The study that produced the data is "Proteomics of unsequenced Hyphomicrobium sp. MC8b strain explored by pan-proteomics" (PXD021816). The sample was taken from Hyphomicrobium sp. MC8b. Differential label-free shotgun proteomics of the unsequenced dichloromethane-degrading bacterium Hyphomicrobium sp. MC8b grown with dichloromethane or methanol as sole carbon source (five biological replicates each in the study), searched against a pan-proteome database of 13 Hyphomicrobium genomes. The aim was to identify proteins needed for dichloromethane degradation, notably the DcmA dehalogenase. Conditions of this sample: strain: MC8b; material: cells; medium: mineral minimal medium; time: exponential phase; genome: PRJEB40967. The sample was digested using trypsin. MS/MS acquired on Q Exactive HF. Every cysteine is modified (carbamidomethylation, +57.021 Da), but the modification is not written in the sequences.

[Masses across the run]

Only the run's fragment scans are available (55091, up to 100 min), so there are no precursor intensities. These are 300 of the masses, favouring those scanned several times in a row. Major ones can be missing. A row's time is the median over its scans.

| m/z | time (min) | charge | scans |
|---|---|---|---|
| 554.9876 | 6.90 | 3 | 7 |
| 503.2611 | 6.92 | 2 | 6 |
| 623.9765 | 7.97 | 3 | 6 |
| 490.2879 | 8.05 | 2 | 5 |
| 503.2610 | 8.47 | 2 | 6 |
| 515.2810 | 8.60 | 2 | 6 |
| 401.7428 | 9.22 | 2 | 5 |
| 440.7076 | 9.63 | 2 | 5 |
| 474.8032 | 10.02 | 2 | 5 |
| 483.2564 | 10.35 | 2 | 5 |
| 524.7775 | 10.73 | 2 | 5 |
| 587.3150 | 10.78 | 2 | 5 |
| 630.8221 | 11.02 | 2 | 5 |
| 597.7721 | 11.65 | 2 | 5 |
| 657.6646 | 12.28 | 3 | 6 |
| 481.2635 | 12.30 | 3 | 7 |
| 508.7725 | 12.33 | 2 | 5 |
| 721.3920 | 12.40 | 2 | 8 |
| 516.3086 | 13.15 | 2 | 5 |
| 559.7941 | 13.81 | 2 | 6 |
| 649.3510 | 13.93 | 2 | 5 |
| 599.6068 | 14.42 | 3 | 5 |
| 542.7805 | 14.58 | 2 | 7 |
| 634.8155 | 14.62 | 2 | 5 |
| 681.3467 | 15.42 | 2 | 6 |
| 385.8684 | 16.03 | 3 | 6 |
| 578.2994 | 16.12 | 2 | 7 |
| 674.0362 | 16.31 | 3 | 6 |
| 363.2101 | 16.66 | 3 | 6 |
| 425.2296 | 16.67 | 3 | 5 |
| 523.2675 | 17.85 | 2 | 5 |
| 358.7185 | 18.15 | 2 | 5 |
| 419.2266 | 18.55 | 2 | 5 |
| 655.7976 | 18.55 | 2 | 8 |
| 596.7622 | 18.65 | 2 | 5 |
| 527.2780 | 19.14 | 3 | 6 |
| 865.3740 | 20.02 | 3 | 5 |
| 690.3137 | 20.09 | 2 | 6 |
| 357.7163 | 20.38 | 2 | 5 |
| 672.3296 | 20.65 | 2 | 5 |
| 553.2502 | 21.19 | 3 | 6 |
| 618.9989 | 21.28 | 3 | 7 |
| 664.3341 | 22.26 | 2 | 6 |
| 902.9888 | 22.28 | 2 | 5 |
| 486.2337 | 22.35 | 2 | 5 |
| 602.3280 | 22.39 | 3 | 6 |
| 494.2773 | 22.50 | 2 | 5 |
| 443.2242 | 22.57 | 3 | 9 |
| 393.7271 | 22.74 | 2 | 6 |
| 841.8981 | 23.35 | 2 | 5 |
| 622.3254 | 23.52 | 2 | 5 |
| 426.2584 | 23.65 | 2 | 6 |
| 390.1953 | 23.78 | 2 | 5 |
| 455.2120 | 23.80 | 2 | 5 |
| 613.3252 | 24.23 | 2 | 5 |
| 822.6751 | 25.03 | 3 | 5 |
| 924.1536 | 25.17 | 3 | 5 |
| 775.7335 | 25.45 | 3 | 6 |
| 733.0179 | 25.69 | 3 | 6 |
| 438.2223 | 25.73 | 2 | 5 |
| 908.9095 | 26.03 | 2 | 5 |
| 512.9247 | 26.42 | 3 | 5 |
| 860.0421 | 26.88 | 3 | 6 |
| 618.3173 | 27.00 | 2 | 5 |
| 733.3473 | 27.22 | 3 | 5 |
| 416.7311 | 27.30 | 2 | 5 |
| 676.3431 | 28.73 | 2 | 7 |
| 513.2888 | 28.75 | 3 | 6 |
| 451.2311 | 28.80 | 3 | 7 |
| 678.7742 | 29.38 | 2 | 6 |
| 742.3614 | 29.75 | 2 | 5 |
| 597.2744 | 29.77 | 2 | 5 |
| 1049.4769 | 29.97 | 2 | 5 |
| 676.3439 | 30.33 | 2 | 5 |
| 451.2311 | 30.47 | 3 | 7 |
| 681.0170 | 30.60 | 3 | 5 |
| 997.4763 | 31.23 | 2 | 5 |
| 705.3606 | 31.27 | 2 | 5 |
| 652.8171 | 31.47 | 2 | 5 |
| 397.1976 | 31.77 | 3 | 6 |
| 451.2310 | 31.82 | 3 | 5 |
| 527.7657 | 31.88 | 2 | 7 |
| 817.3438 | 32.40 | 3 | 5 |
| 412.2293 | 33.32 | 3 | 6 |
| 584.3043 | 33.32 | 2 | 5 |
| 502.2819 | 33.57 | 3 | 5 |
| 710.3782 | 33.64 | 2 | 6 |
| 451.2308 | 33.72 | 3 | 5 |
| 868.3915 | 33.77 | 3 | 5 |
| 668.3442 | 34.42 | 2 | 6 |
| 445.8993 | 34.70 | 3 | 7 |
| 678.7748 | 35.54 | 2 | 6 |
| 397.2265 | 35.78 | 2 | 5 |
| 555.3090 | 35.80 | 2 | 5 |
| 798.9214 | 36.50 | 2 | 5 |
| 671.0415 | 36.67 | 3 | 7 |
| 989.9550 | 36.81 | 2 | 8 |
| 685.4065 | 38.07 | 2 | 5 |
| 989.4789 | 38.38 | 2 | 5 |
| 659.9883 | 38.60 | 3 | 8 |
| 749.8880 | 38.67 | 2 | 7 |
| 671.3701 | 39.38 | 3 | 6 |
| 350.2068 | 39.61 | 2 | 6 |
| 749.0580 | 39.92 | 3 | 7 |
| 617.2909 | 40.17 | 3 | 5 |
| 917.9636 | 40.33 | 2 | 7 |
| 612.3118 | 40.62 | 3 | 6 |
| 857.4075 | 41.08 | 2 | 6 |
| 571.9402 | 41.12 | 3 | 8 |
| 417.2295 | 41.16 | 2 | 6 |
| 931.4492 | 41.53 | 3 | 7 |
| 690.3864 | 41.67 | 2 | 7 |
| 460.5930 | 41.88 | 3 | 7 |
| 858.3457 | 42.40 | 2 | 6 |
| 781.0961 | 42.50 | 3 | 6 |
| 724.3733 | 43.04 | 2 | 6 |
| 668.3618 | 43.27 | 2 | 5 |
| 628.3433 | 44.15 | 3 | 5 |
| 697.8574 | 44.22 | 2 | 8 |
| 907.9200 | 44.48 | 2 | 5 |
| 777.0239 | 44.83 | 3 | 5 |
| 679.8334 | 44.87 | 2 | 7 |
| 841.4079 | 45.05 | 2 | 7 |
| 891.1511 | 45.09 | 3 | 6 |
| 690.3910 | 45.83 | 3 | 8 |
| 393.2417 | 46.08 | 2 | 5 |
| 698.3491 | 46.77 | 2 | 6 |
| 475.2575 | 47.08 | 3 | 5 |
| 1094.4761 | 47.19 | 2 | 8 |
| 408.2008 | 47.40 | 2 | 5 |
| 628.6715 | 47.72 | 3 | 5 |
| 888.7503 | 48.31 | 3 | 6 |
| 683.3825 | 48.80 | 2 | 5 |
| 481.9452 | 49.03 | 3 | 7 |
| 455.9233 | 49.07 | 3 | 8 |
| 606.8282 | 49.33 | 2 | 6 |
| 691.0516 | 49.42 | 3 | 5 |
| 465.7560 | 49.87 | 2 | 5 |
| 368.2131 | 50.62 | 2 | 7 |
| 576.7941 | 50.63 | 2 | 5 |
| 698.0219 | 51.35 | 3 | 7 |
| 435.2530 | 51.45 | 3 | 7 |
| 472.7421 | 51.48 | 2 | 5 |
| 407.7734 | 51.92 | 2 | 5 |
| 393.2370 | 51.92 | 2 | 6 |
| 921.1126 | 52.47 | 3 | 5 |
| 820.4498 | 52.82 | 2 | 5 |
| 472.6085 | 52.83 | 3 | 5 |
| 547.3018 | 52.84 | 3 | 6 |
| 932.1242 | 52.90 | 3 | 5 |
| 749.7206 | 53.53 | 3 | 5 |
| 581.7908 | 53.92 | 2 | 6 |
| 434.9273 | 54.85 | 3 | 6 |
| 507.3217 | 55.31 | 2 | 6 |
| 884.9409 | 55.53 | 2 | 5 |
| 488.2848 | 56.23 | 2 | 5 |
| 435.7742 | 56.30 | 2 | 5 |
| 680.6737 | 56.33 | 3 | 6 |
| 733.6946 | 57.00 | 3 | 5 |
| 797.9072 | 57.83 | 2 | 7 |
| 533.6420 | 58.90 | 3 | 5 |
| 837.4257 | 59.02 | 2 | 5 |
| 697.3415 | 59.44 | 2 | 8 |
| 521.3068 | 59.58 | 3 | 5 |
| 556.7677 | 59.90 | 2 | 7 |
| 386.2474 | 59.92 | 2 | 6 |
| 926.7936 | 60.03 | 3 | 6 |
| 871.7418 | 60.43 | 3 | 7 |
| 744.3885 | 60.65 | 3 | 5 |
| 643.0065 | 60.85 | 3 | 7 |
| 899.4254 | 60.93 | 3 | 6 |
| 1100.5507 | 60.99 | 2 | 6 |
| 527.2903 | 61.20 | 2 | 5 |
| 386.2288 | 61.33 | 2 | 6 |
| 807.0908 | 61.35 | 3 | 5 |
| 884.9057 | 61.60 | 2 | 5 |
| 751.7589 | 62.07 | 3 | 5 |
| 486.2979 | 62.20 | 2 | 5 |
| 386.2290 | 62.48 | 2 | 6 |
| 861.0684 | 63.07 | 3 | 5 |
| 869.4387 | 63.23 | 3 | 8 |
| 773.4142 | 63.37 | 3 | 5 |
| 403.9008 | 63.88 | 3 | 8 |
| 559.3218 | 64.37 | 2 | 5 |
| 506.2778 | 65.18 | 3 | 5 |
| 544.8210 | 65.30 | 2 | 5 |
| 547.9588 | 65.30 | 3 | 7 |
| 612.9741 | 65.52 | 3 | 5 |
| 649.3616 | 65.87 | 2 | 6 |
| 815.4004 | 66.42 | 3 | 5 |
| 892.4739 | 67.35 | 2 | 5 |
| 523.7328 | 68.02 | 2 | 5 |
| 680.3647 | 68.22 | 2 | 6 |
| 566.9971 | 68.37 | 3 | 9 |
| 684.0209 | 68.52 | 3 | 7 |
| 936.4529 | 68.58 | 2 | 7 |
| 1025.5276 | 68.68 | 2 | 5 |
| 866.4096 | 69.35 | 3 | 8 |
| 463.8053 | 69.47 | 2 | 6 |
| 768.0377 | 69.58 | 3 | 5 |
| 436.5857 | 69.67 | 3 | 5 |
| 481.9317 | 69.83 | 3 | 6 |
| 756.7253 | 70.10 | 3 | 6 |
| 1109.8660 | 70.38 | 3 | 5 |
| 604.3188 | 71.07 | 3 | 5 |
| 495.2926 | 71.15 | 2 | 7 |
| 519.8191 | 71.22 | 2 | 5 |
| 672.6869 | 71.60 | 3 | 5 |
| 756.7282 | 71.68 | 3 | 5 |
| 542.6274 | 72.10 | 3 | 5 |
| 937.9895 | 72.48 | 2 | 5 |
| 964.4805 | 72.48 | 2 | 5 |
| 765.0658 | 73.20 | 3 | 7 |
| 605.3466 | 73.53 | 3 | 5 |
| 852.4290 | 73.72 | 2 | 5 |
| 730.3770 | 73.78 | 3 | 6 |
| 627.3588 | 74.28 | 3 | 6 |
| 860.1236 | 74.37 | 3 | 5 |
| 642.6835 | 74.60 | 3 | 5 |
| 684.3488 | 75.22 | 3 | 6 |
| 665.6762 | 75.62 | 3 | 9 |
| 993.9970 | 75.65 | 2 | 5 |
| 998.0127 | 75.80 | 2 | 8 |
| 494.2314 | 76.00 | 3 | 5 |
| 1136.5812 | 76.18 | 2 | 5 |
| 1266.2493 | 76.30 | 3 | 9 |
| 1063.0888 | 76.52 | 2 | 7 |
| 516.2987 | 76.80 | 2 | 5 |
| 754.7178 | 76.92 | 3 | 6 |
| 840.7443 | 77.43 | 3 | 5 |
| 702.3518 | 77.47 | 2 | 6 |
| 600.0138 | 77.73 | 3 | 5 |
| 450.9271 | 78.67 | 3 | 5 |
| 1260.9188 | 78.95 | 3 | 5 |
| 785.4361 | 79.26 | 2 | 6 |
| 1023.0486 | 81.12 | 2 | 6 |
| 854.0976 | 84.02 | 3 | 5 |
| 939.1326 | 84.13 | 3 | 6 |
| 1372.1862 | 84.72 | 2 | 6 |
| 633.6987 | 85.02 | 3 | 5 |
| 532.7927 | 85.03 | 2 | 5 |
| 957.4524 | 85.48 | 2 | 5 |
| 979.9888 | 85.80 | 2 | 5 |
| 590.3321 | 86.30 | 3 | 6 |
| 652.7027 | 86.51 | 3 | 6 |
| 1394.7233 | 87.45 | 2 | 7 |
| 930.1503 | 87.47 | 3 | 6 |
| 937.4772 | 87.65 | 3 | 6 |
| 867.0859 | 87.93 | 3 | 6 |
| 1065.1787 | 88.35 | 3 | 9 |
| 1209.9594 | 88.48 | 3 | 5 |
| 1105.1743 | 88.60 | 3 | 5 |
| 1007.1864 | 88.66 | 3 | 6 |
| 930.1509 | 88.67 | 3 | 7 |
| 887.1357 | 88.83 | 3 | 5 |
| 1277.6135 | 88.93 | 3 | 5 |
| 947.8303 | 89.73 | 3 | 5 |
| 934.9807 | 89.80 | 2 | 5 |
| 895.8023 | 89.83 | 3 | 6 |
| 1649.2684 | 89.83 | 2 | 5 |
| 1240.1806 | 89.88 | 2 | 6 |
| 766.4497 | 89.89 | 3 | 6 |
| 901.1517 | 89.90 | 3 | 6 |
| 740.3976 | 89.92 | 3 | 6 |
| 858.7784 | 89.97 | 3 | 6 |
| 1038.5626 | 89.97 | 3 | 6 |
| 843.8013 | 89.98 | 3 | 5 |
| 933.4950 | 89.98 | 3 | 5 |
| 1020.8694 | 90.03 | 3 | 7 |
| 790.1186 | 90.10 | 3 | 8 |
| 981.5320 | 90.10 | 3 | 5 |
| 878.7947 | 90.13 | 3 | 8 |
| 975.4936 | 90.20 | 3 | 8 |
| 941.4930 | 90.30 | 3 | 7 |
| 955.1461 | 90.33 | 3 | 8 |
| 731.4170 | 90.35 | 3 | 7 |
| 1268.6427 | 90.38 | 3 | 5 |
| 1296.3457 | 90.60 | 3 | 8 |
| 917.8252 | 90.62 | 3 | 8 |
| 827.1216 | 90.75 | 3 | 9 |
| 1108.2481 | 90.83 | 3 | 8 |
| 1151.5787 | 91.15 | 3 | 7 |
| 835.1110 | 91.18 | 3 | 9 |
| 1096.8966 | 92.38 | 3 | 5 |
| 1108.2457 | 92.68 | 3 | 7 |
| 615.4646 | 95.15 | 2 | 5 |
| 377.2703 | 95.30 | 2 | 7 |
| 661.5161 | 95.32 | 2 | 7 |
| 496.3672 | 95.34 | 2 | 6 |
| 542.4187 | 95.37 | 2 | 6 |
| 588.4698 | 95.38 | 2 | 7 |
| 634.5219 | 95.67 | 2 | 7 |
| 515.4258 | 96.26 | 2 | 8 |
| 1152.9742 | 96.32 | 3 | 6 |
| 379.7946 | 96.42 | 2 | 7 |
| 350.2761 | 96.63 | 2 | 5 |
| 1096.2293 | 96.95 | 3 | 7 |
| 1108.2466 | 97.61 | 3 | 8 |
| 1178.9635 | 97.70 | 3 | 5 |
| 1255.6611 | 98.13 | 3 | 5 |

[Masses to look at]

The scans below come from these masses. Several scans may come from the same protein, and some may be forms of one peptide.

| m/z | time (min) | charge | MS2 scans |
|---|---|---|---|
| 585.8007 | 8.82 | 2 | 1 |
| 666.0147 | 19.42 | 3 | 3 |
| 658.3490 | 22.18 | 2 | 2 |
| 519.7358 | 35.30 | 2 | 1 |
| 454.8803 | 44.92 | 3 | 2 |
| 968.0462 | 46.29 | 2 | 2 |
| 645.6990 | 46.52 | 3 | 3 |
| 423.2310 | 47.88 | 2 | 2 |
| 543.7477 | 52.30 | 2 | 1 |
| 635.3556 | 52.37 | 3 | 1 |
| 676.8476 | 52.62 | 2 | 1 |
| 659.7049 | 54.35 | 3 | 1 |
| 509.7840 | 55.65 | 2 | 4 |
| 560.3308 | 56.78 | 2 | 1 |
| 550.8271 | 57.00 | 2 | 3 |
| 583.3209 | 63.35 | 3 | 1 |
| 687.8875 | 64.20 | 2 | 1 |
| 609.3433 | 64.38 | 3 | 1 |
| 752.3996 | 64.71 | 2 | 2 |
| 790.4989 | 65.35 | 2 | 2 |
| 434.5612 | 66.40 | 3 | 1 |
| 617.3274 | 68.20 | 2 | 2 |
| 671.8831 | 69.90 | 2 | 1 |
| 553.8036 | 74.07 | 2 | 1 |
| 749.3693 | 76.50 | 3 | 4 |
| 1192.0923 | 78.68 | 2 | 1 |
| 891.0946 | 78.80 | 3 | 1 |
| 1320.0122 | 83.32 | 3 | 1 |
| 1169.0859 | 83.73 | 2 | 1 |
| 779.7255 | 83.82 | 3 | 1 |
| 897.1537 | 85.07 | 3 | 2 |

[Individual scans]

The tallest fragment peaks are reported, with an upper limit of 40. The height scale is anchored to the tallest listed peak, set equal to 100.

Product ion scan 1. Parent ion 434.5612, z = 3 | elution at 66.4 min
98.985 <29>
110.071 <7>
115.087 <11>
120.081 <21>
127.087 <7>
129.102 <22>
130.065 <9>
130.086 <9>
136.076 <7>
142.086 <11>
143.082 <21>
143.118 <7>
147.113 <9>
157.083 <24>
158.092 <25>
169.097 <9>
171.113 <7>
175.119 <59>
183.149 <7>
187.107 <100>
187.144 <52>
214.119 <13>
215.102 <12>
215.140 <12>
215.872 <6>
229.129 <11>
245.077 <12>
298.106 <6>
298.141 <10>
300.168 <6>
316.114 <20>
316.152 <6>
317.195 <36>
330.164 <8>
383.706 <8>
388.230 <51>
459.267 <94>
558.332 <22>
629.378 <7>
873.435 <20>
Candidates: no peptide assigned

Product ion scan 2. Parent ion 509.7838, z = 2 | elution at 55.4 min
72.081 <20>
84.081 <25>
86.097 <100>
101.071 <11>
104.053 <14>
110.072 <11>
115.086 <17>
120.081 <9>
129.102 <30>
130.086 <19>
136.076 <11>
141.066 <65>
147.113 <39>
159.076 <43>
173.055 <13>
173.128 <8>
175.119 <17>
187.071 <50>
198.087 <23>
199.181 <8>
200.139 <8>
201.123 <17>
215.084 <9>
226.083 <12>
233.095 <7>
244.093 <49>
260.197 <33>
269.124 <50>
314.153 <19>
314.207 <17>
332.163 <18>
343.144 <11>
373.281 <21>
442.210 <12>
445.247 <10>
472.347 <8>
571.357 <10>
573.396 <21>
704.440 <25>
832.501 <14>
Candidates: {"ADGAMTVLLK": 0.99}
Annotated peaks:
  147.113 y1
  260.197 y2
  373.281 y3
  472.347 y4
  573.396 y5
  704.440 y6
  832.501 y8
  187.071 b2
  244.093 b3
  129.102 y1-H2O
  130.086 y1-NH3
  226.083 b3-H2O
  159.076 a2
  173.055 int. DG
  173.128 int. TV-CO
  201.123 int. TV
  215.084 int. MT-H2O
  233.095 int. MT
  314.153 int. MTV-H2O
  314.207 int. TVL
  332.163 int. MTV
  445.247 int. MTVL
  72.081 imm(V)
  84.081 imm(K-NH3)
  86.097 imm(L/I)
  104.053 imm(M)

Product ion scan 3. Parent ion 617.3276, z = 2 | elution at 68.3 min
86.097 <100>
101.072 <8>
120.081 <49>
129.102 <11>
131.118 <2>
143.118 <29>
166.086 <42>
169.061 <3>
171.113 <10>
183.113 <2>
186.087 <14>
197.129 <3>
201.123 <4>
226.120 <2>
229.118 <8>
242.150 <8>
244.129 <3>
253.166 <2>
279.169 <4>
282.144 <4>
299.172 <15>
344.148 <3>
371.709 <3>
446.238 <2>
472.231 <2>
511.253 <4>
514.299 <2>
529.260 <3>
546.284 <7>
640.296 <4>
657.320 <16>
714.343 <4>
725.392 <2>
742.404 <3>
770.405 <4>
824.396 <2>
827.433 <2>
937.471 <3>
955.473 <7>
Candidates: {"LDDKGQIQGLF": 0.99}
Annotated peaks:
  166.086 y1
  279.169 y2
  229.118 b2
  344.148 b3
  529.260 b5
  657.320 b6
  770.405 b7
  955.473 b9
  446.238 y4-H2O
  511.253 b5-H2O
  640.296 b6-NH3
  937.471 b9-H2O
  201.123 a2
  742.404 a7
  143.118 int. GL-CO
  171.113 int. GL
  186.087 int. GQ
  242.150 int. QI
  244.129 int. DK
  299.172 int. GQI
  86.097 imm(L/I)
  101.072 imm(Q)
  120.081 imm(F)

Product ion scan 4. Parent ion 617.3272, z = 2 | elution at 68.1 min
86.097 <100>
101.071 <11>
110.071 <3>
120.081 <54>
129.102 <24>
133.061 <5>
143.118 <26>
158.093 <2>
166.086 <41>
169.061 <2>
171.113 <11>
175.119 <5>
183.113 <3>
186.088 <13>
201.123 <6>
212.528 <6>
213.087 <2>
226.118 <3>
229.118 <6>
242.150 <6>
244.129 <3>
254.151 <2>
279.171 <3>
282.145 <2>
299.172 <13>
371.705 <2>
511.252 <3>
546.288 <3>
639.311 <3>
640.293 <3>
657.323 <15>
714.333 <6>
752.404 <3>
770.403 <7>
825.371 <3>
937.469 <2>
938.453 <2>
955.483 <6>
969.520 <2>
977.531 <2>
The same precursor as scan 3 and at about the same time. The peaks in common include scan 3's b2, b6, b7, b9, y1 and y2.
Candidates: {"LDDKGQIQGLF": 0.99}
Annotated peaks:
  166.086 y1
  279.171 y2
  229.118 b2
  657.323 b6
  770.403 b7
  955.483 b9
  511.252 b5-H2O
  639.311 b6-H2O
  640.293 b6-NH3
  937.469 b9-H2O
  938.453 b9-NH3
  201.123 a2
  143.118 int. GL-CO
  158.093 int. GQ-CO
  171.113 int. GL
  186.088 int. GQ
  242.150 int. QI
  244.129 int. DK
  299.172 int. GQI
  86.097 imm(L/I)
  101.071 imm(Q)
  120.081 imm(F)

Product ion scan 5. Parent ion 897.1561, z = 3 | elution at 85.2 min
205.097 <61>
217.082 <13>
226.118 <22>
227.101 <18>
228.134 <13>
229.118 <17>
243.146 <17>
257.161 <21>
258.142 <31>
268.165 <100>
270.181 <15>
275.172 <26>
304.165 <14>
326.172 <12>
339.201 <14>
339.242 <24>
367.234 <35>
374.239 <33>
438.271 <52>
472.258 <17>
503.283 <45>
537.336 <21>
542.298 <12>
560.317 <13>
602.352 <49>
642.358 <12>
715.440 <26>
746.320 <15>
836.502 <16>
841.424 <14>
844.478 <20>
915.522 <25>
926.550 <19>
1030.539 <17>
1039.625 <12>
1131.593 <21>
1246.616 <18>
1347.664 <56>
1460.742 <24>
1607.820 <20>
Candidates: no reliable match

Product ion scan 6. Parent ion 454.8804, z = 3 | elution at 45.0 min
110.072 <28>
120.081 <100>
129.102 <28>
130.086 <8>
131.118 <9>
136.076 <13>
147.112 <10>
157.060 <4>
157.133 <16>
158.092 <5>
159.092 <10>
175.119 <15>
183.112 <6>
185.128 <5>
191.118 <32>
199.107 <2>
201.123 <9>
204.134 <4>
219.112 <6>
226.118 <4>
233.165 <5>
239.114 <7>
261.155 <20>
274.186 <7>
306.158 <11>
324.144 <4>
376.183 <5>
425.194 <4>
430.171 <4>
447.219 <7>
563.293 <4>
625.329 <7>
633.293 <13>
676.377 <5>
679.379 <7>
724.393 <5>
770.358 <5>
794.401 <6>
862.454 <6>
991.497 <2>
Candidates: {"AFLCTHWADGGK": 0.99}
Annotated peaks:
  147.112 y1
  204.134 y2
  261.155 y3
  376.183 y4
  447.219 y5
  633.293 y6
  770.358 y7
  219.112 b2
  129.102 y1-H2O
  130.086 y1-NH3
  191.118 a2
  239.114 int. TH
  324.144 int. HW
  425.194 int. THW
  430.171 int. WADG
  110.072 imm(H)
  120.081 imm(F)
  159.092 imm(W)

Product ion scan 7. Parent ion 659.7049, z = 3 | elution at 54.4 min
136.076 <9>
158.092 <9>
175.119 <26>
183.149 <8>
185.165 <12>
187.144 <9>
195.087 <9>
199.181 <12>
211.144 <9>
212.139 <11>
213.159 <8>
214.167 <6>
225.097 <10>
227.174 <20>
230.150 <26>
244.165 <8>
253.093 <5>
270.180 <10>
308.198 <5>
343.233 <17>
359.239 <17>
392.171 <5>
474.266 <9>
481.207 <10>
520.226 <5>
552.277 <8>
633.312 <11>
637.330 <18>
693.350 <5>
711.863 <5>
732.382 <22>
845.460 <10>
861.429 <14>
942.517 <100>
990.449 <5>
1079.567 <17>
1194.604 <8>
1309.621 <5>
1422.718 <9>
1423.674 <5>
Candidates: {"TKILVIDDHPIVLQGCR": 0.99}
Annotated peaks:
  175.119 y1
  392.171 y3
  520.226 y4
  633.312 y5
  732.382 y6
  845.460 y7
  942.517 y8
  1079.567 y9
  1194.604 y10
  1309.621 y11
  1422.718 y12
  711.863 y12++
  230.150 b2
  343.233 b3
  158.092 y1-NH3
  212.139 b2-H2O
  183.149 int. PI-CO
  185.165 int. LV-CO
  199.181 int. IL-CO
  211.144 int. PI
  213.159 int. LV
  225.097 int. DH-CO
  227.174 int. IL
  253.093 int. DH
  481.207 int. IDDH

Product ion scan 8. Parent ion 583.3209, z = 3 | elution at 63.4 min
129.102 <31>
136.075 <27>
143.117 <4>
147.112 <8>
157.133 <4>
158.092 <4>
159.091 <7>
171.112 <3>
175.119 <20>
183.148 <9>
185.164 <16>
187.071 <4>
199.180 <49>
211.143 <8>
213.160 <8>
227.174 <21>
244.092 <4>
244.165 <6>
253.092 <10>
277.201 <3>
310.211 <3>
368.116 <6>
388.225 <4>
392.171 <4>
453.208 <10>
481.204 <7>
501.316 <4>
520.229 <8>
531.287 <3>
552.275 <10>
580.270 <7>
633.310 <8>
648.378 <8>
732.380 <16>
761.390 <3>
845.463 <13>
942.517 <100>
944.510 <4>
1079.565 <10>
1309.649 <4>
Relative to scan 7, this peptide measures about 229.15 Da lighter. Shared peaks include scan 7's y1, y3, y4, y5, y6, y7, y8 and y9.
Candidates: {"ILVIDDHPIVLQGCR": 0.99}
Annotated peaks:
  175.119 y1
  392.171 y3
  520.229 y4
  633.310 y5
  732.380 y6
  845.463 y7
  942.517 y8
  1079.565 y9
  761.390 y13++
  227.174 b2
  158.092 y1-NH3
  199.180 a2
  183.148 int. PI-CO
  185.164 int. LV-CO
  211.143 int. PI
  213.160 int. LV
  253.092 int. DH
  310.211 int. PIV
  481.204 int. IDDH

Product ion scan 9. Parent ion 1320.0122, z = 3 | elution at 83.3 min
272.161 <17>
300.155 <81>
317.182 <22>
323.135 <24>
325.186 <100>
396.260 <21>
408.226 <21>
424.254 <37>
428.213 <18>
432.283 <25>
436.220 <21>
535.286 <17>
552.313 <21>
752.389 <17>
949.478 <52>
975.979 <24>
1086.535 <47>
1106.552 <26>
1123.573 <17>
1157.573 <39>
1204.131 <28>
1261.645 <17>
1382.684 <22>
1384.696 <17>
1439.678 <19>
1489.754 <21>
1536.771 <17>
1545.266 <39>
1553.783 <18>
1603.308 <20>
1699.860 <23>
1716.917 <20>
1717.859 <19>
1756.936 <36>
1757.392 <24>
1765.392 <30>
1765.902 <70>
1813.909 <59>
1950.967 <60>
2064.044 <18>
Candidates: {"DALQPNLVQTLENNPVFIHGGPFANIAHGCNSVLATK via the M+1 peak": 0.90}
Annotated peaks:
  432.283 y4
  949.478 y9
  1086.535 y10
  1157.573 y11
  1384.696 y13
  1699.860 y16
  1813.909 y18
  1950.967 y19
  975.979 y19++
  2064.044 y20
  1204.131 y23++
  1382.684 y26++
  1489.754 y28++
  1553.783 y29++
  1603.308 y30++
  1765.392 y33++
  300.155 b3
  428.213 b4
  752.389 b7
  1545.266 y29-NH3++
  272.161 a3
  325.186 int. PNL
  424.254 int. PNLV
  552.313 int. PNLVQ
  1765.902 y33++ M+1

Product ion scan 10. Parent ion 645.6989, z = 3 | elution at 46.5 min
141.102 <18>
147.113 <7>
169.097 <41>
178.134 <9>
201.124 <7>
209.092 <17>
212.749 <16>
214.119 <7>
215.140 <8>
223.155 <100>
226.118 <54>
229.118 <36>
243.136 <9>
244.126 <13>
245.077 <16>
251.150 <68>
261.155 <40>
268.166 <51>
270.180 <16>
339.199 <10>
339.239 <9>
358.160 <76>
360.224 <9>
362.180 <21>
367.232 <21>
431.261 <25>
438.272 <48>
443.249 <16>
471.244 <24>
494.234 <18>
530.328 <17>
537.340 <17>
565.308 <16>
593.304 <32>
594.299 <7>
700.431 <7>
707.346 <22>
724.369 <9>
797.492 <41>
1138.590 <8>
Candidates: {"HIENVNKFGVPAVVAVNK": 0.99}
Annotated peaks:
  147.113 y1
  261.155 y2
  360.224 y3
  431.261 y4
  530.328 y5
  700.431 y7
  797.492 y8
  251.150 b2
  494.234 b4
  593.304 b5
  707.346 b6
  1138.590 b10
  244.126 y2-NH3
  362.180 b3-H2O
  223.155 a2
  565.308 a5
  141.102 int. PA-CO
  169.097 int. PA
  214.119 int. NV
  215.140 int. IE-CO
  243.136 int. IE
  268.166 int. VPA
  270.180 int. AVV
  367.232 int. VPAV
  438.272 int. PAVVA
  537.340 int. PAVVAV

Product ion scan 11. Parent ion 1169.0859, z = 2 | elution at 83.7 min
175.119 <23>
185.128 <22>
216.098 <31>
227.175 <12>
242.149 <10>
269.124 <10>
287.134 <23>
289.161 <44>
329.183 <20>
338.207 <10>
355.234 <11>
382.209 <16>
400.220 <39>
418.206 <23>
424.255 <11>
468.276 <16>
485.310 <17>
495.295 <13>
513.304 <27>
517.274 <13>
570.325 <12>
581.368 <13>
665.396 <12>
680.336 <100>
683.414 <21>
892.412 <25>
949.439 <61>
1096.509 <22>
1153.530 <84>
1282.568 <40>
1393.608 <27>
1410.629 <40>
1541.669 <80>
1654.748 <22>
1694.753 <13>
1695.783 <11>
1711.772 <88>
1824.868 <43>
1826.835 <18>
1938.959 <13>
Candidates: {"IASQLLGLMQEGFGPDYVENR": 0.99}
Annotated peaks:
  175.119 y1
  289.161 y2
  418.206 y3
  517.274 y4
  680.336 y5
  892.412 y7
  949.439 y8
  1096.509 y9
  1153.530 y10
  1282.568 y11
  1410.629 y12
  1541.669 y13
  1654.748 y14
  1711.772 y15
  1824.868 y16
  185.128 b2
  400.220 b4
  513.304 b5
  683.414 b7
  1393.608 y12-NH3
  1694.753 y15-NH3
  382.209 b4-H2O
  495.295 b5-H2O
  665.396 b7-H2O
  485.310 a5
  216.098 int. SQ
  227.175 int. LL
  242.149 int. QL
  269.124 int. ASQ-H2O
  287.134 int. ASQ
  329.183 int. SQL
  355.234 int. QLL

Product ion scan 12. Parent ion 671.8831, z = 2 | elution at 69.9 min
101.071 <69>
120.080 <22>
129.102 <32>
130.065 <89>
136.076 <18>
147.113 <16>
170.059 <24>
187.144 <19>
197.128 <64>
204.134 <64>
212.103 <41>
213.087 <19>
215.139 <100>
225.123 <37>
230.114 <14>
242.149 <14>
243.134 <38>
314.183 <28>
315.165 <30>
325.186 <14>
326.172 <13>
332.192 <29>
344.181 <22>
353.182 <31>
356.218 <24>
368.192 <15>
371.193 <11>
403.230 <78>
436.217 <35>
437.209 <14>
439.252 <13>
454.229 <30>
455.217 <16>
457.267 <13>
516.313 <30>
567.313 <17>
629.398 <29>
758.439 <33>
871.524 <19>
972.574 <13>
Candidates: {"ELQTLELIAQGK": 0.99}
Annotated peaks:
  147.113 y1
  204.134 y2
  332.192 y3
  403.230 y4
  516.313 y5
  629.398 y6
  758.439 y7
  871.524 y8
  972.574 y9
  243.134 b2
  371.193 b3
  129.102 y1-H2O
  314.183 y3-H2O
  315.165 y3-NH3
  225.123 b2-H2O
  353.182 b3-H2O
  454.229 b4-H2O
  455.217 b4-NH3
  567.313 b5-H2O
  215.139 a2
  212.103 int. QT-H2O
  230.114 int. QT
  242.149 int. LQ
  326.172 int. TLE-H2O
  344.181 int. TLE
  356.218 int. LEL
  457.267 int. TLEL
  101.071 imm(Q)

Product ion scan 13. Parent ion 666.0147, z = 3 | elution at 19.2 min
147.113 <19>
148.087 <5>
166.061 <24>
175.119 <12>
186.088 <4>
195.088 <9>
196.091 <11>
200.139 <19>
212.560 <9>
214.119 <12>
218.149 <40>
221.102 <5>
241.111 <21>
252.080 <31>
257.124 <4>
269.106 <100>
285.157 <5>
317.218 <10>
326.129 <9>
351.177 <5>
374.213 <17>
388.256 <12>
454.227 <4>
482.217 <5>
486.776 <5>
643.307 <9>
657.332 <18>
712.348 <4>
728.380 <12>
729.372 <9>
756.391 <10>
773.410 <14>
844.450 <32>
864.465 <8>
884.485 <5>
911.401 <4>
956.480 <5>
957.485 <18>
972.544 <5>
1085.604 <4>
Candidates: {"MHGGVAKDDLKAENAAAVAK": 0.99}
Annotated peaks:
  147.113 y1
  218.149 y2
  317.218 y3
  388.256 y4
  773.410 y8
  844.450 y9
  972.544 y10
  486.776 y10++
  864.465 y18++
  269.106 b2
  326.129 b3
  482.217 b5
  911.401 b9
  200.139 y2-H2O
  756.391 y8-NH3
  241.111 a2
  186.088 int. NA
  195.088 int. HG
  214.119 int. GGV
  257.124 int. NAA
  285.157 int. GGVA
  351.177 int. HGGV

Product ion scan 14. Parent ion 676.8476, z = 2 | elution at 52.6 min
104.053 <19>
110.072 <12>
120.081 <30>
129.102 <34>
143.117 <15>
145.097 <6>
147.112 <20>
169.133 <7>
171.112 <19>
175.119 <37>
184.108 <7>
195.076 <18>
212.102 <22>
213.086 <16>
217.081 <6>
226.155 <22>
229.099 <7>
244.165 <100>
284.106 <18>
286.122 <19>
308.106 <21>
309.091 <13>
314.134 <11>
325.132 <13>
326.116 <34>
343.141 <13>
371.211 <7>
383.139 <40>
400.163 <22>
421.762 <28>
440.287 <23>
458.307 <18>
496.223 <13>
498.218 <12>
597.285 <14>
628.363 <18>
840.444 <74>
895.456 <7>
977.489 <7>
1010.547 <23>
Candidates: {"NPMGLPDTSPVPK": 0.99}
Annotated peaks:
  147.112 y1
  244.165 y2
  440.287 y4
  628.363 y6
  840.444 y8
  1010.547 y10
  212.102 b2
  343.141 b3
  400.163 b4
  129.102 y1-H2O
  226.155 y2-H2O
  195.076 b2-NH3
  325.132 b3-H2O
  326.116 b3-NH3
  383.139 b4-NH3
  496.223 b5-NH3
  184.108 a2
  143.117 int. GL-CO
  171.112 int. GL
  213.086 int. PD
  217.081 int. DT
  229.099 int. PM
  286.122 int. PMG
  314.134 int. PDT
  498.218 int. PDTSP
  597.285 int. PDTSPV
  104.053 imm(M)

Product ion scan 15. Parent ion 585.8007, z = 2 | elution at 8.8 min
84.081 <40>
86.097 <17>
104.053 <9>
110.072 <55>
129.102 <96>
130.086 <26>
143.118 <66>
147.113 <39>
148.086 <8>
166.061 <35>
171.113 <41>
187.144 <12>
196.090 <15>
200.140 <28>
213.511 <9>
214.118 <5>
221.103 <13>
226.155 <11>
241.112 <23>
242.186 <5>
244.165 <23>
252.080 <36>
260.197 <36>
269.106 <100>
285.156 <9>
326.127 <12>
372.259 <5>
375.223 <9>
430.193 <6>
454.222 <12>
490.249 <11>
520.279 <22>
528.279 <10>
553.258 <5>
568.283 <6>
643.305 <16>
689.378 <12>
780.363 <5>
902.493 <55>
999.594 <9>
Against scan 13, the neutral mass is about 825.44 Da lighter. The peaks in common include scan 13's b2, b3 and y1.
Candidates: {"MHGGVAKDDLK": 0.99}
Annotated peaks:
  147.113 y1
  260.197 y2
  375.223 y3
  490.249 y4
  689.378 y6
  902.493 y9
  520.279 y10++
  269.106 b2
  326.127 b3
  553.258 b6
  129.102 y1-H2O
  130.086 y1-NH3
  242.186 y2-H2O
  241.112 a2
  143.118 int. VA-CO
  171.113 int. VA
  200.140 int. AK
  214.118 int. GGV
  285.156 int. GGVA
  430.193 int. AKDD
  84.081 imm(K-NH3)
  86.097 imm(L/I)
  104.053 imm(M)
  110.072 imm(H)

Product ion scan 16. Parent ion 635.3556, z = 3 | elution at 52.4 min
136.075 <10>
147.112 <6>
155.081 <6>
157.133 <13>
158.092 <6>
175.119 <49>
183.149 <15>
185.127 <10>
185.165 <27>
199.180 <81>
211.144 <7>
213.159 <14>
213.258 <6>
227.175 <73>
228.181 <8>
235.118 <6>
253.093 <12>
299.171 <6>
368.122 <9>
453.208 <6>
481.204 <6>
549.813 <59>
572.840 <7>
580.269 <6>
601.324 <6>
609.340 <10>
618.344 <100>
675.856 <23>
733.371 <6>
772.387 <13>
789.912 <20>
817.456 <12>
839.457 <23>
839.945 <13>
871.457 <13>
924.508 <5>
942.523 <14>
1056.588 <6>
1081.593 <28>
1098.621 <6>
Compared with scan 8, the neutral mass is about 156.10 Da heavier. Shared peaks include scan 8's b2 and y1. Moved by the same mass: scan 8's y8 to 1098.621 (y9 here).
Candidates: {"ILVIDDHPIVLQGCRR": 0.90}
Annotated peaks:
  175.119 y1
  1098.621 y9
  549.813 y9++
  618.344 y10++
  675.856 y11++
  733.371 y12++
  789.912 y13++
  227.175 b2
  158.092 y1-NH3
  772.387 y6-NH3
  871.457 y7-NH3
  1081.593 y9-NH3
  199.180 a2
  183.149 int. PI-CO
  185.165 int. LV-CO
  211.144 int. PI
  213.159 int. LV
  235.118 int. HP
  253.093 int. DH
  299.171 int. LQG
  368.122 int. DDH
  481.204 int. IDDH

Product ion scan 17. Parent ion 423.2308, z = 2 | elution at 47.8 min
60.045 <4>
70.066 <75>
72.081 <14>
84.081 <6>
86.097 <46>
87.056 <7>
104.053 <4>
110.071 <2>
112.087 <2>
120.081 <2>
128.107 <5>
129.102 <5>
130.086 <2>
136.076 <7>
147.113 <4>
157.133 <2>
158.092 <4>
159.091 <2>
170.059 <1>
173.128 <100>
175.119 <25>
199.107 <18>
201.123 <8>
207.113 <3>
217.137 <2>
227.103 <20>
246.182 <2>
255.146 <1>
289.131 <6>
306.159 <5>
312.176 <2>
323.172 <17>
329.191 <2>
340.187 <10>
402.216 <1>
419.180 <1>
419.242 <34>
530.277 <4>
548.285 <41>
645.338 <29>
Candidates: {"SLPELMR": 0.99}
Annotated peaks:
  175.119 y1
  306.159 y2
  419.242 y3
  548.285 y4
  645.338 y5
  323.172 y5++
  201.123 b2
  158.092 y1-NH3
  289.131 y2-NH3
  402.216 y3-NH3
  530.277 y4-H2O
  60.045 a1
  173.128 a2
  199.107 int. PE-CO
  227.103 int. PE
  340.187 int. LPE
  70.066 imm(P)
  86.097 imm(L/I)
  104.053 imm(M)
  112.087 imm(R-NH3)

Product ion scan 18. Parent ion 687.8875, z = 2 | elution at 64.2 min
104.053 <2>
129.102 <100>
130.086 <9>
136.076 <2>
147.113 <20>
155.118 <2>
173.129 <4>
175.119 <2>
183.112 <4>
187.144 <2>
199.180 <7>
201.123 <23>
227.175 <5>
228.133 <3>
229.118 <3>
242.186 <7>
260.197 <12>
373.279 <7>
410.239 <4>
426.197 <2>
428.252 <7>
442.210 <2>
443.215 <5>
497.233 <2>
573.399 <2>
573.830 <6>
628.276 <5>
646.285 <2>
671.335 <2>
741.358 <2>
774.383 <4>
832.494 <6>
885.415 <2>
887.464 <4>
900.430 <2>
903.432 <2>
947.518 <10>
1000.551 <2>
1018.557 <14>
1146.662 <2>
Against scan 2, the neutral mass is about 356.21 Da heavier. Recurring here: that scan's y1, y2, y3, y5 and y8.
Candidates: {"DLKADGAMTVLLK": 0.99}
Annotated peaks:
  147.113 y1
  260.197 y2
  373.279 y3
  573.399 y5
  832.494 y8
  947.518 y9
  1018.557 y10
  1146.662 y11
  573.830 y11++
  229.118 b2
  428.252 b4
  671.335 b7
  903.432 b9
  129.102 y1-H2O
  130.086 y1-NH3
  242.186 y2-H2O
  1000.551 y10-H2O
  410.239 b4-H2O
  885.415 b9-H2O
  443.215 b9-H2O++
  201.123 a2
  199.180 int. LL-CO
  227.175 int. LL
  104.053 imm(M)

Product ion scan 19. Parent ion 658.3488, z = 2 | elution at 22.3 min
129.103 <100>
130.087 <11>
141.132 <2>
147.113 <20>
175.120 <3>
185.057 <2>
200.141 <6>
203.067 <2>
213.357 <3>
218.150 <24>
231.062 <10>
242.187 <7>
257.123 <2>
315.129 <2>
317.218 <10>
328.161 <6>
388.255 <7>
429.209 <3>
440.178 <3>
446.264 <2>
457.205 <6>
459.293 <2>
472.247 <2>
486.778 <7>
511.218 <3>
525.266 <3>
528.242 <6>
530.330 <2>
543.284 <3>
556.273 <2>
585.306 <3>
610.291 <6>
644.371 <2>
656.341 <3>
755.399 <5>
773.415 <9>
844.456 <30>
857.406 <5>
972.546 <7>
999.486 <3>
Compared with scan 13, the neutral mass is about 680.34 Da lighter. Shared peaks include scan 13's y1, y2, y3, y4, y8, y9, y10 and y10++. Shifted by that mass: scan 13's b9 to 231.062 (b2 here).
Candidates: {"DDLKAENAAAVAK": 0.99}
Annotated peaks:
  147.113 y1
  218.150 y2
  317.218 y3
  388.255 y4
  459.293 y5
  530.330 y6
  644.371 y7
  773.415 y8
  844.456 y9
  972.546 y10
  486.778 y10++
  231.062 b2
  472.247 b4
  543.284 b5
  857.406 b8
  429.209 b8++
  999.486 b10
  129.103 y1-H2O
  130.087 y1-NH3
  200.141 y2-H2O
  755.399 y8-H2O
  525.266 b5-H2O
  203.067 a2
  242.187 int. LK
  257.123 int. NAA
  315.129 int. AEN
  328.161 int. NAAA

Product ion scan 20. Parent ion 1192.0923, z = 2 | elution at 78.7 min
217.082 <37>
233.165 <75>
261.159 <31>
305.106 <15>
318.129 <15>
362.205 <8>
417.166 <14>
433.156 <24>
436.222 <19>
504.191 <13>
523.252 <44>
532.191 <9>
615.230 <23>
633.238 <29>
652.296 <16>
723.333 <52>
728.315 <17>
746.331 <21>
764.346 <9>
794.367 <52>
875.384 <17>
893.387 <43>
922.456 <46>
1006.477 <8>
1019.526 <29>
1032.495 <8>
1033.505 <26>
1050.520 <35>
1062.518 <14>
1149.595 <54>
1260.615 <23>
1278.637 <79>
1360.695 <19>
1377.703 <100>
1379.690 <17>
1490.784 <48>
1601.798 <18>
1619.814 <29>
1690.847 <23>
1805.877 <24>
Candidates: none found

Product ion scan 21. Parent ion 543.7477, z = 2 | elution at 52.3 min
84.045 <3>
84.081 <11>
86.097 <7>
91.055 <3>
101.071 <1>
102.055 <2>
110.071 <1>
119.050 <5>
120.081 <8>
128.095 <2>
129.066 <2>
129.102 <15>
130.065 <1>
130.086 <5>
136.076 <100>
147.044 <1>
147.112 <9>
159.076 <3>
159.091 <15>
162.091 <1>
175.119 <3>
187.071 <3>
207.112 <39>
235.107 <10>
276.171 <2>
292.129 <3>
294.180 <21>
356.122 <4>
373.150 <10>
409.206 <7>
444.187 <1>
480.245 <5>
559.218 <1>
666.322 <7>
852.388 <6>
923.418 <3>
Candidates: {"YAGEWADFK": 0.99}
Annotated peaks:
  147.112 y1
  294.180 y2
  409.206 y3
  480.245 y4
  666.322 y5
  852.388 y7
  923.418 y8
  235.107 b2
  292.129 b3
  129.102 y1-H2O
  130.086 y1-NH3
  276.171 y2-H2O
  207.112 a2
  101.071 int. AG-CO
  129.066 int. AG
  159.076 int. GE-CO
  187.071 int. GE
  373.150 int. GEW
  444.187 int. AGEW
  84.045 imm(E-H2O)
  84.081 imm(K-NH3)
  102.055 imm(E)
  120.081 imm(F)
  136.076 imm(Y)
  159.091 imm(W)

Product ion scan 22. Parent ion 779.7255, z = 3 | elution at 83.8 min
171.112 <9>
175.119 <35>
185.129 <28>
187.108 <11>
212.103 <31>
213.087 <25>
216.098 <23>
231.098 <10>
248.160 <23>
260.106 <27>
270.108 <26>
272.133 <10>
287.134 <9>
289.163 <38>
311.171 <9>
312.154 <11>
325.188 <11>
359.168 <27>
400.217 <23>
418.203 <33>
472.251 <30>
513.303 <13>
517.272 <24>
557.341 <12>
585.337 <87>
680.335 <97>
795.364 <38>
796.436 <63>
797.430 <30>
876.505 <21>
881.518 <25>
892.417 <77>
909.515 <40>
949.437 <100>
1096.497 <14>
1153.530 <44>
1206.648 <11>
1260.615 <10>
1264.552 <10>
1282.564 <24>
Same neutral mass as scan 11, at another charge and at about the same time. The peaks in common include that scan's y3, y4, y5, y7, y8, y9, y10 and y11.
Candidates: {"IASQLLGLMQEGFGPDYVENR": 0.99}
Annotated peaks:
  175.119 y1
  289.163 y2
  418.203 y3
  517.272 y4
  680.335 y5
  795.364 y6
  892.417 y7
  949.437 y8
  1096.497 y9
  1153.530 y10
  1282.564 y11
  185.129 b2
  400.217 b4
  513.303 b5
  272.133 y2-NH3
  1264.552 y11-H2O
  909.515 b9-H2O
  171.112 int. LG
  213.087 int. PD
  216.098 int. SQ
  260.106 int. MQ
  270.108 int. GPD
  287.134 int. ASQ
  359.168 int. GFGP

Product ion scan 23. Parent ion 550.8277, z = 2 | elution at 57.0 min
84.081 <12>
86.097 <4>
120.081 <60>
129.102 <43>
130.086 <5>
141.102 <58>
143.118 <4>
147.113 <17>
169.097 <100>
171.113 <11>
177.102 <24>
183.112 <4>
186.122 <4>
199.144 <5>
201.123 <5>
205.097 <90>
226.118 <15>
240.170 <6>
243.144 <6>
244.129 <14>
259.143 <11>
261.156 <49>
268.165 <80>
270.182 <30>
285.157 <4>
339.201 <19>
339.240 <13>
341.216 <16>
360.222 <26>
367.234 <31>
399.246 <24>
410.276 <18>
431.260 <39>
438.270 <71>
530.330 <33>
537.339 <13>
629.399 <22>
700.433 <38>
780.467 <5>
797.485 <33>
Compared with scan 10, the neutral mass is about 834.43 Da lighter. Shared peaks include scan 10's y1, y2, y3, y4, y5, y7 and y8.
Candidates: {"FGVPAVVAVNK": 0.99}
Annotated peaks:
  147.113 y1
  261.156 y2
  360.222 y3
  431.260 y4
  530.330 y5
  629.399 y6
  700.433 y7
  797.485 y8
  399.246 y8++
  205.097 b2
  129.102 y1-H2O
  130.086 y1-NH3
  243.144 y2-H2O
  244.129 y2-NH3
  780.467 y8-NH3
  177.102 a2
  141.102 int. PA-CO
  143.118 int. AV-CO
  169.097 int. PA
  171.113 int. AV
  199.144 int. VV
  268.165 int. VPA
  270.182 int. AVV
  285.157 int. AVN
  341.216 int. AVVA
  367.234 int. VPAV
  438.270 int. PAVVA
  537.339 int. PAVVAV
  84.081 imm(K-NH3)
  120.081 imm(F)

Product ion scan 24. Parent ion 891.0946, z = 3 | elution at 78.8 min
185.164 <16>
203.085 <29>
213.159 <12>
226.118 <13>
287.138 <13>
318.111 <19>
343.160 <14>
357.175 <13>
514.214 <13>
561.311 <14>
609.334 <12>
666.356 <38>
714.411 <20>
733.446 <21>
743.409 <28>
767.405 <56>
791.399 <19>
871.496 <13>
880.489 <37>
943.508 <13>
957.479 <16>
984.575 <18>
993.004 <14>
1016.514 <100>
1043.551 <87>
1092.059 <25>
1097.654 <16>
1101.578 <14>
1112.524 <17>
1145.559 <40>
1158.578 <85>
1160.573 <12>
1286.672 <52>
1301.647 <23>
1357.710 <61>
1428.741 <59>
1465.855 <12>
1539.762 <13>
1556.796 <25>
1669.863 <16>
Candidates: {"MAENGPTEADLNAAKS(fo)YLTGSYALR": 0.40}
Annotated peaks:
  609.334 y5
  666.356 y6
  767.405 y7
  880.489 y8
  1043.551 y9
  1158.578 y10
  1286.672 y11
  1357.710 y12
  1428.741 y13
  203.085 b2
  343.160 int. DLN
  514.214 int. PTEAD

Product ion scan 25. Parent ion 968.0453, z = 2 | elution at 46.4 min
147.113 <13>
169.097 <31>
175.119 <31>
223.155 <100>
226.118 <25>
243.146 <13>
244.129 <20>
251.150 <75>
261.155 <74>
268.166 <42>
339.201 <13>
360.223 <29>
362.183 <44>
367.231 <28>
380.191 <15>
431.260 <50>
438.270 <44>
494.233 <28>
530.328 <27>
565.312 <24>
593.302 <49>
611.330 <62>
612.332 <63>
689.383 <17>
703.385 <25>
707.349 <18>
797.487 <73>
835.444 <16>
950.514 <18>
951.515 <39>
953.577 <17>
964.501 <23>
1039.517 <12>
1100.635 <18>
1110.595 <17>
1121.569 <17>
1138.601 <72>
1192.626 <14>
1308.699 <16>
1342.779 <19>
Same neutral mass as scan 10, at another charge and at about the same time. Recurring here: that scan's b6, b10, y1, y2, y3, y4, y5 and y8.
Candidates: {"HIENVNKFGVPAVVAVNK": 0.99}
Annotated peaks:
  147.113 y1
  261.155 y2
  360.223 y3
  431.260 y4
  530.328 y5
  797.487 y8
  953.577 y10
  1100.635 y11
  1342.779 y13
  251.150 b2
  380.191 b3
  494.233 b4
  593.302 b5
  707.349 b6
  835.444 b7
  1039.517 b9
  1138.601 b10
  703.385 b13++
  243.146 y2-H2O
  244.129 y2-NH3
  362.183 b3-H2O
  964.501 b8-H2O
  1121.569 b10-NH3
  223.155 a2
  565.312 a5
  169.097 int. PA
  268.166 int. VPA
  367.231 int. VPAV
  438.270 int. PAVVA

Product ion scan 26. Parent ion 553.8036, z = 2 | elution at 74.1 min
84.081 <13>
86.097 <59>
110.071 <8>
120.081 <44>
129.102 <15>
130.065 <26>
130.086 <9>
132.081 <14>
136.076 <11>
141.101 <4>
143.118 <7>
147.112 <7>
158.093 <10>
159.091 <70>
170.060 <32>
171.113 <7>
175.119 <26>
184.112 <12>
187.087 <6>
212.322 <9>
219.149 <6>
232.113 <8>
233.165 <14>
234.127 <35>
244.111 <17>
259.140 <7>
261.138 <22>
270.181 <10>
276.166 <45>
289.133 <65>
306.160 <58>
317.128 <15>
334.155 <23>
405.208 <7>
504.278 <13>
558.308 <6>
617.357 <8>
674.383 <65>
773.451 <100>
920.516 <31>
Candidates: {"WFVGLVETR": 0.99}
Annotated peaks:
  175.119 y1
  276.166 y2
  405.208 y3
  504.278 y4
  617.357 y5
  674.383 y6
  773.451 y7
  920.516 y8
  334.155 b2
  158.093 y1-NH3
  259.140 y2-NH3
  306.160 a2
  143.118 int. GL-CO
  171.113 int. GL
  270.181 int. VGL
  86.097 imm(L/I)
  120.081 imm(F)
  159.091 imm(W)

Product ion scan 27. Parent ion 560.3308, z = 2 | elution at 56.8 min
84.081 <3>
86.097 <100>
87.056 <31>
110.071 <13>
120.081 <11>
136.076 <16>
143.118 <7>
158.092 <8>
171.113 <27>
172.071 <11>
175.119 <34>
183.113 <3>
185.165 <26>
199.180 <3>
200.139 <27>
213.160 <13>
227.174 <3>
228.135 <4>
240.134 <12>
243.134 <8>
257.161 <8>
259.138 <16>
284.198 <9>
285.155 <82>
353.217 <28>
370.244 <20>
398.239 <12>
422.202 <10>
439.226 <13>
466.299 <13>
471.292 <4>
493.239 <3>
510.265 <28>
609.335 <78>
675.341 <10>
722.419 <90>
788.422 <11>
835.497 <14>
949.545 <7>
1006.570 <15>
Candidates: {"LGNIIVAYTR": 0.99}
Annotated peaks:
  175.119 y1
  439.226 y3
  510.265 y4
  609.335 y5
  722.419 y6
  835.497 y7
  949.545 y8
  1006.570 y9
  171.113 b2
  285.155 b3
  398.239 b4
  158.092 y1-NH3
  259.138 y2-NH3
  422.202 y3-NH3
  493.239 y4-NH3
  143.118 a2
  257.161 a3
  370.244 a4
  172.071 int. GN
  185.165 int. IV-CO
  199.180 int. II-CO
  200.139 int. NI-CO
  213.160 int. IV
  227.174 int. II
  228.135 int. NI
  284.198 int. IVA
  86.097 imm(L/I)
  87.056 imm(N)
  136.076 imm(Y)

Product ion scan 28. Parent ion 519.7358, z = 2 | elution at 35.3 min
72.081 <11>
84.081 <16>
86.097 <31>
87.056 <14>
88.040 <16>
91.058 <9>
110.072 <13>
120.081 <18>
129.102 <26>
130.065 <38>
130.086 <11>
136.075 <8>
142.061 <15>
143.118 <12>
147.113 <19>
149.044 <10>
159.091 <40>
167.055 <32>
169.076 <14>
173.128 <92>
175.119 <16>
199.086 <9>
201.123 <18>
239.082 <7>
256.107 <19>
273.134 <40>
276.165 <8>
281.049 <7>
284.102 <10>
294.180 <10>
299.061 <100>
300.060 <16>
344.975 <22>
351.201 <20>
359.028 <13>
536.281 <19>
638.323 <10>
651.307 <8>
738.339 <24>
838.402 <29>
Candidates: {"NWSDGQGFK": 0.99}
Annotated peaks:
  147.113 y1
  294.180 y2
  351.201 y3
  536.281 y5
  651.307 y6
  738.339 y7
  129.102 y1-H2O
  130.086 y1-NH3
  284.102 b2-NH3
  87.056 a1
  273.134 a2
  84.081 imm(K-NH3)
  88.040 imm(D)
  120.081 imm(F)
  159.091 imm(W)

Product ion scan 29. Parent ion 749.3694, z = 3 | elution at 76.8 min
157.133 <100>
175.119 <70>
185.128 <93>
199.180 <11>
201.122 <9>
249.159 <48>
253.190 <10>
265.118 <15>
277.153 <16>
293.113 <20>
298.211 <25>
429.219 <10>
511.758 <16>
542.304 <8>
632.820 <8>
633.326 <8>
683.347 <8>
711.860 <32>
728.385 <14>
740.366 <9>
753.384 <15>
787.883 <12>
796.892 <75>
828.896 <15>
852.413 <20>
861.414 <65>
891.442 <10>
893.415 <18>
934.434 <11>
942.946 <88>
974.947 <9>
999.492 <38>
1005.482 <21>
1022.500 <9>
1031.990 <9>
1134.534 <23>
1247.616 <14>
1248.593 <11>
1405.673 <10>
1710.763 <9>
Candidates: {"TLLYEAMGTLENYWLRDR via the M+2 peak": 0.90}
Annotated peaks:
  175.119 y1
  1022.500 y7
  511.758 y7++
  632.820 y9++
  683.347 y10++
  711.860 y11++
  429.219 y3-NH3
  542.304 y4-NH3
  728.385 y5-NH3
  891.442 y6-NH3
  1005.482 y7-NH3
  1134.534 y8-NH3
  1247.616 y9-NH3
  1405.673 y11-NH3
  861.414 b8-H2O
  633.326 y9++ M+1

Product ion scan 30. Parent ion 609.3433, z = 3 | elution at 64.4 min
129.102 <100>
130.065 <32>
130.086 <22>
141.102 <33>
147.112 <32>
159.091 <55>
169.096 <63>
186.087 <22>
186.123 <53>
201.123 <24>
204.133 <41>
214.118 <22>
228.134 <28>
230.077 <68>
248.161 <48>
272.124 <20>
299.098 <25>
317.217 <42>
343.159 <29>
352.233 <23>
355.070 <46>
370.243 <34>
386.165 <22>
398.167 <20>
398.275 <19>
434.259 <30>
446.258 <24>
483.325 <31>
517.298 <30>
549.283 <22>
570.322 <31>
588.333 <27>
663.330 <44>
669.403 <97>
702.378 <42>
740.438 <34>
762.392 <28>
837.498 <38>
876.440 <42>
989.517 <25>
Candidates: {"DNLKVVAVGDISPAELGK via the M+1 peak": 0.99}
Annotated peaks:
  147.112 y1
  204.133 y2
  317.217 y3
  446.258 y4
  517.298 y5
  230.077 b2
  343.159 b3
  570.322 b5
  669.403 b6
  740.438 b7
  129.102 y1-H2O
  130.086 y1-NH3
  186.123 y2-H2O
  228.134 int. AVG
  272.124 int. VGD
  398.275 int. KVVA

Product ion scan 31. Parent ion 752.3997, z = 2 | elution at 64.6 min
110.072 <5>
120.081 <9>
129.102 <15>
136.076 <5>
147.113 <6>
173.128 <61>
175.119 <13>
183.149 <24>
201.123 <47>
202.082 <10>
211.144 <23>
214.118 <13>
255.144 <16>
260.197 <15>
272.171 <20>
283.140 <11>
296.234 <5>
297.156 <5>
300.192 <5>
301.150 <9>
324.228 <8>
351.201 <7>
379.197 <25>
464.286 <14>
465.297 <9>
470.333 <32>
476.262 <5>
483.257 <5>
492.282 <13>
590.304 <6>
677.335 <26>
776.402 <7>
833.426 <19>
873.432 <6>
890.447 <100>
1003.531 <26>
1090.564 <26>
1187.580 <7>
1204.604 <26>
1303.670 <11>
Candidates: {"SIVNSLGGVSNGFPR": 0.99}
Annotated peaks:
  175.119 y1
  272.171 y2
  476.262 y4
  590.304 y5
  677.335 y6
  776.402 y7
  833.426 y8
  890.447 y9
  1003.531 y10
  1090.564 y11
  1204.604 y12
  1303.670 y13
  201.123 b2
  300.192 b3
  255.144 y2-NH3
  1187.580 y12-NH3
  483.257 b5-H2O
  173.128 a2
  202.082 int. NS
  214.118 int. VN
  283.140 int. VNS-H2O
  301.150 int. VNS
  120.081 imm(F)

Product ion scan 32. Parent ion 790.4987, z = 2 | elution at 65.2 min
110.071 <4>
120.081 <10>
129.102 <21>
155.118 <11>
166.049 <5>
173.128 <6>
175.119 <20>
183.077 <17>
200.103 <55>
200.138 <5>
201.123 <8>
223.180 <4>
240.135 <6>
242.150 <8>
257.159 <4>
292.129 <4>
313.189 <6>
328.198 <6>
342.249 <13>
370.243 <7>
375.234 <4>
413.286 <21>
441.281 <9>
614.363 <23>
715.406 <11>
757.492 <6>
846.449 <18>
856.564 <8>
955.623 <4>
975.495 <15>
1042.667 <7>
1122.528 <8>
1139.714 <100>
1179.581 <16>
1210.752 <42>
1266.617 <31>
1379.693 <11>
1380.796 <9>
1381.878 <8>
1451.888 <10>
Candidates: {"KAGIAPSVVVIVATVR": 0.99}
Annotated peaks:
  175.119 y1
  375.234 y3
  757.492 y7
  856.564 y8
  955.623 y9
  1042.667 y10
  1139.714 y11
  1210.752 y12
  1451.888 y15
  200.138 b2
  257.159 b3
  370.243 b4
  441.281 b5
  240.135 b3-NH3
  342.249 a4
  413.286 a5
  173.128 int. TV-CO
  201.123 int. TV
  242.150 int. AGI
  313.189 int. AGIA

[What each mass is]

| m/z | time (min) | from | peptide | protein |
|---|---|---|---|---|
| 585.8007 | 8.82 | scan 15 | MHGGVAKDDLK | fhs |
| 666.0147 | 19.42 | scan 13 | MHGGVAKDDLKAENAAAVAK | fhs |
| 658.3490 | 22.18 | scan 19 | DDLKAENAAAVAK | fhs |
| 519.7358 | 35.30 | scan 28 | NWSDGQGFK | Membrane fusion protein, Cu(I)/Ag(I) efflux system (A0A1I7NJU9) |
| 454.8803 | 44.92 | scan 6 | AFLCTHWADGGK | fhs |
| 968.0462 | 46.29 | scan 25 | HIENVNKFGVPAVVAVNK | fhs |
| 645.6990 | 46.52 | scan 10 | HIENVNKFGVPAVVAVNK | fhs |
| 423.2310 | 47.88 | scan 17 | SLPELMR | DNA-binding response regulator, NarL/FixJ family, contains REC and HTH domains (A0A1I7NHB8) |
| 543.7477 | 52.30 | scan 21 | YAGEWADFK | - |
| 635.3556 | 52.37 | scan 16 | ILVIDDHPIVLQGCRR | DNA-binding response regulator, NarL/FixJ family, contains REC and HTH domains (A0A1I7NHB8) |
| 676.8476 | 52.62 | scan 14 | NPMGLPDTSPVPK | Membrane fusion protein, Cu(I)/Ag(I) efflux system (A0A1I7NJU9) |
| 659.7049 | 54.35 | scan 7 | TKILVIDDHPIVLQGCR | DNA-binding response regulator, NarL/FixJ family, contains REC and HTH domains (A0A1I7NHB8) |
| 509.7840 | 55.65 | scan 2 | ADGAMTVLLK | fhs |
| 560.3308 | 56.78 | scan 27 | LGNIIVAYTR | fhs |
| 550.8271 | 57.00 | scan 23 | FGVPAVVAVNK | fhs |
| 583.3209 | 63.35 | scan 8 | ILVIDDHPIVLQGCR | DNA-binding response regulator, NarL/FixJ family, contains REC and HTH domains (A0A1I7NHB8) |
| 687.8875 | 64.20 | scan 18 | DLKADGAMTVLLK | fhs |
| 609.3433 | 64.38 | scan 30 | DNLKVVAVGDISPAELGK via the M+1 peak | a variant or close relative of Zinc protease (A0A1I7NLR7) |
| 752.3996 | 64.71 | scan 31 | SIVNSLGGVSNGFPR | fhs |
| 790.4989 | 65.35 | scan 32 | KAGIAPSVVVIVATVR | fhs |
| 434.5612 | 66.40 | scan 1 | unknown | - |
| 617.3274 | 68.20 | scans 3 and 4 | LDDKGQIQGLF | fhs |
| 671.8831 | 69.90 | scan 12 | ELQTLELIAQGK | DNA-binding response regulator, NarL/FixJ family, contains REC and HTH domains (A0A1I7NHB8) |
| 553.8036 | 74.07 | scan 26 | WFVGLVETR | - |
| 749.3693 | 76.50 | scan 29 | TLLYEAMGTLENYWLRDR via the M+2 peak | - |
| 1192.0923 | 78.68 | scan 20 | unknown | - |
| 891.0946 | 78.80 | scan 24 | MAENGPTEADLNAAKS(fo)YLTGSYALR (only a guess) | a variant or close relative of Zinc protease (A0A1I7NLR7), if the peptide is right |
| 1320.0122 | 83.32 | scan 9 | DALQPNLVQTLENNPVFIHGGPFANIAHGCNSVLATK via the M+1 peak | fhs |
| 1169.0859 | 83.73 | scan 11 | IASQLLGLMQEGFGPDYVENR | Zinc protease (A0A1I7NLR7) |
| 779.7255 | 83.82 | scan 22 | IASQLLGLMQEGFGPDYVENR | Zinc protease (A0A1I7NLR7) |
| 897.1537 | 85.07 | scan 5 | unknown | - |

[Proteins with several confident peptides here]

- Scans 2, 3, 4, 6, 9, 10, 13, 15, 18, 19, 23, 25, 27, 31 and 32: 13 peptides of Formate--tetrahydrofolate ligase (fhs, A0A1I7NRS2, Hyphomicrobium facile). These scans cover residues 178-192, 221-230, 239-288, 319-334, 338-357, 365-382, 405-416 and 548-558 of its 558 residues.
- Scans 7, 8, 12, 16 and 17: 5 peptides of DNA-binding response regulator, NarL/FixJ family, contains REC and HTH domains (SAMN04488557_2190, A0A1I7NHB8, Hyphomicrobium facile). These scans cover residues 2-19, 153-164 and 195-201 of its 229 residues.
- Scans 11, 22 and 30: 2 peptides of Zinc protease (SAMN04488557_2612, A0A1I7NLR7, Hyphomicrobium facile) or of its close relatives. Scan 24 may belong here too.
- Scans 14 and 28: 2 peptides of Membrane fusion protein, Cu(I)/Ag(I) efflux system (SAMN04488557_2454, A0A1I7NJU9, Hyphomicrobium facile). These scans cover residues 112-124 and 299-307 of its 486 residues.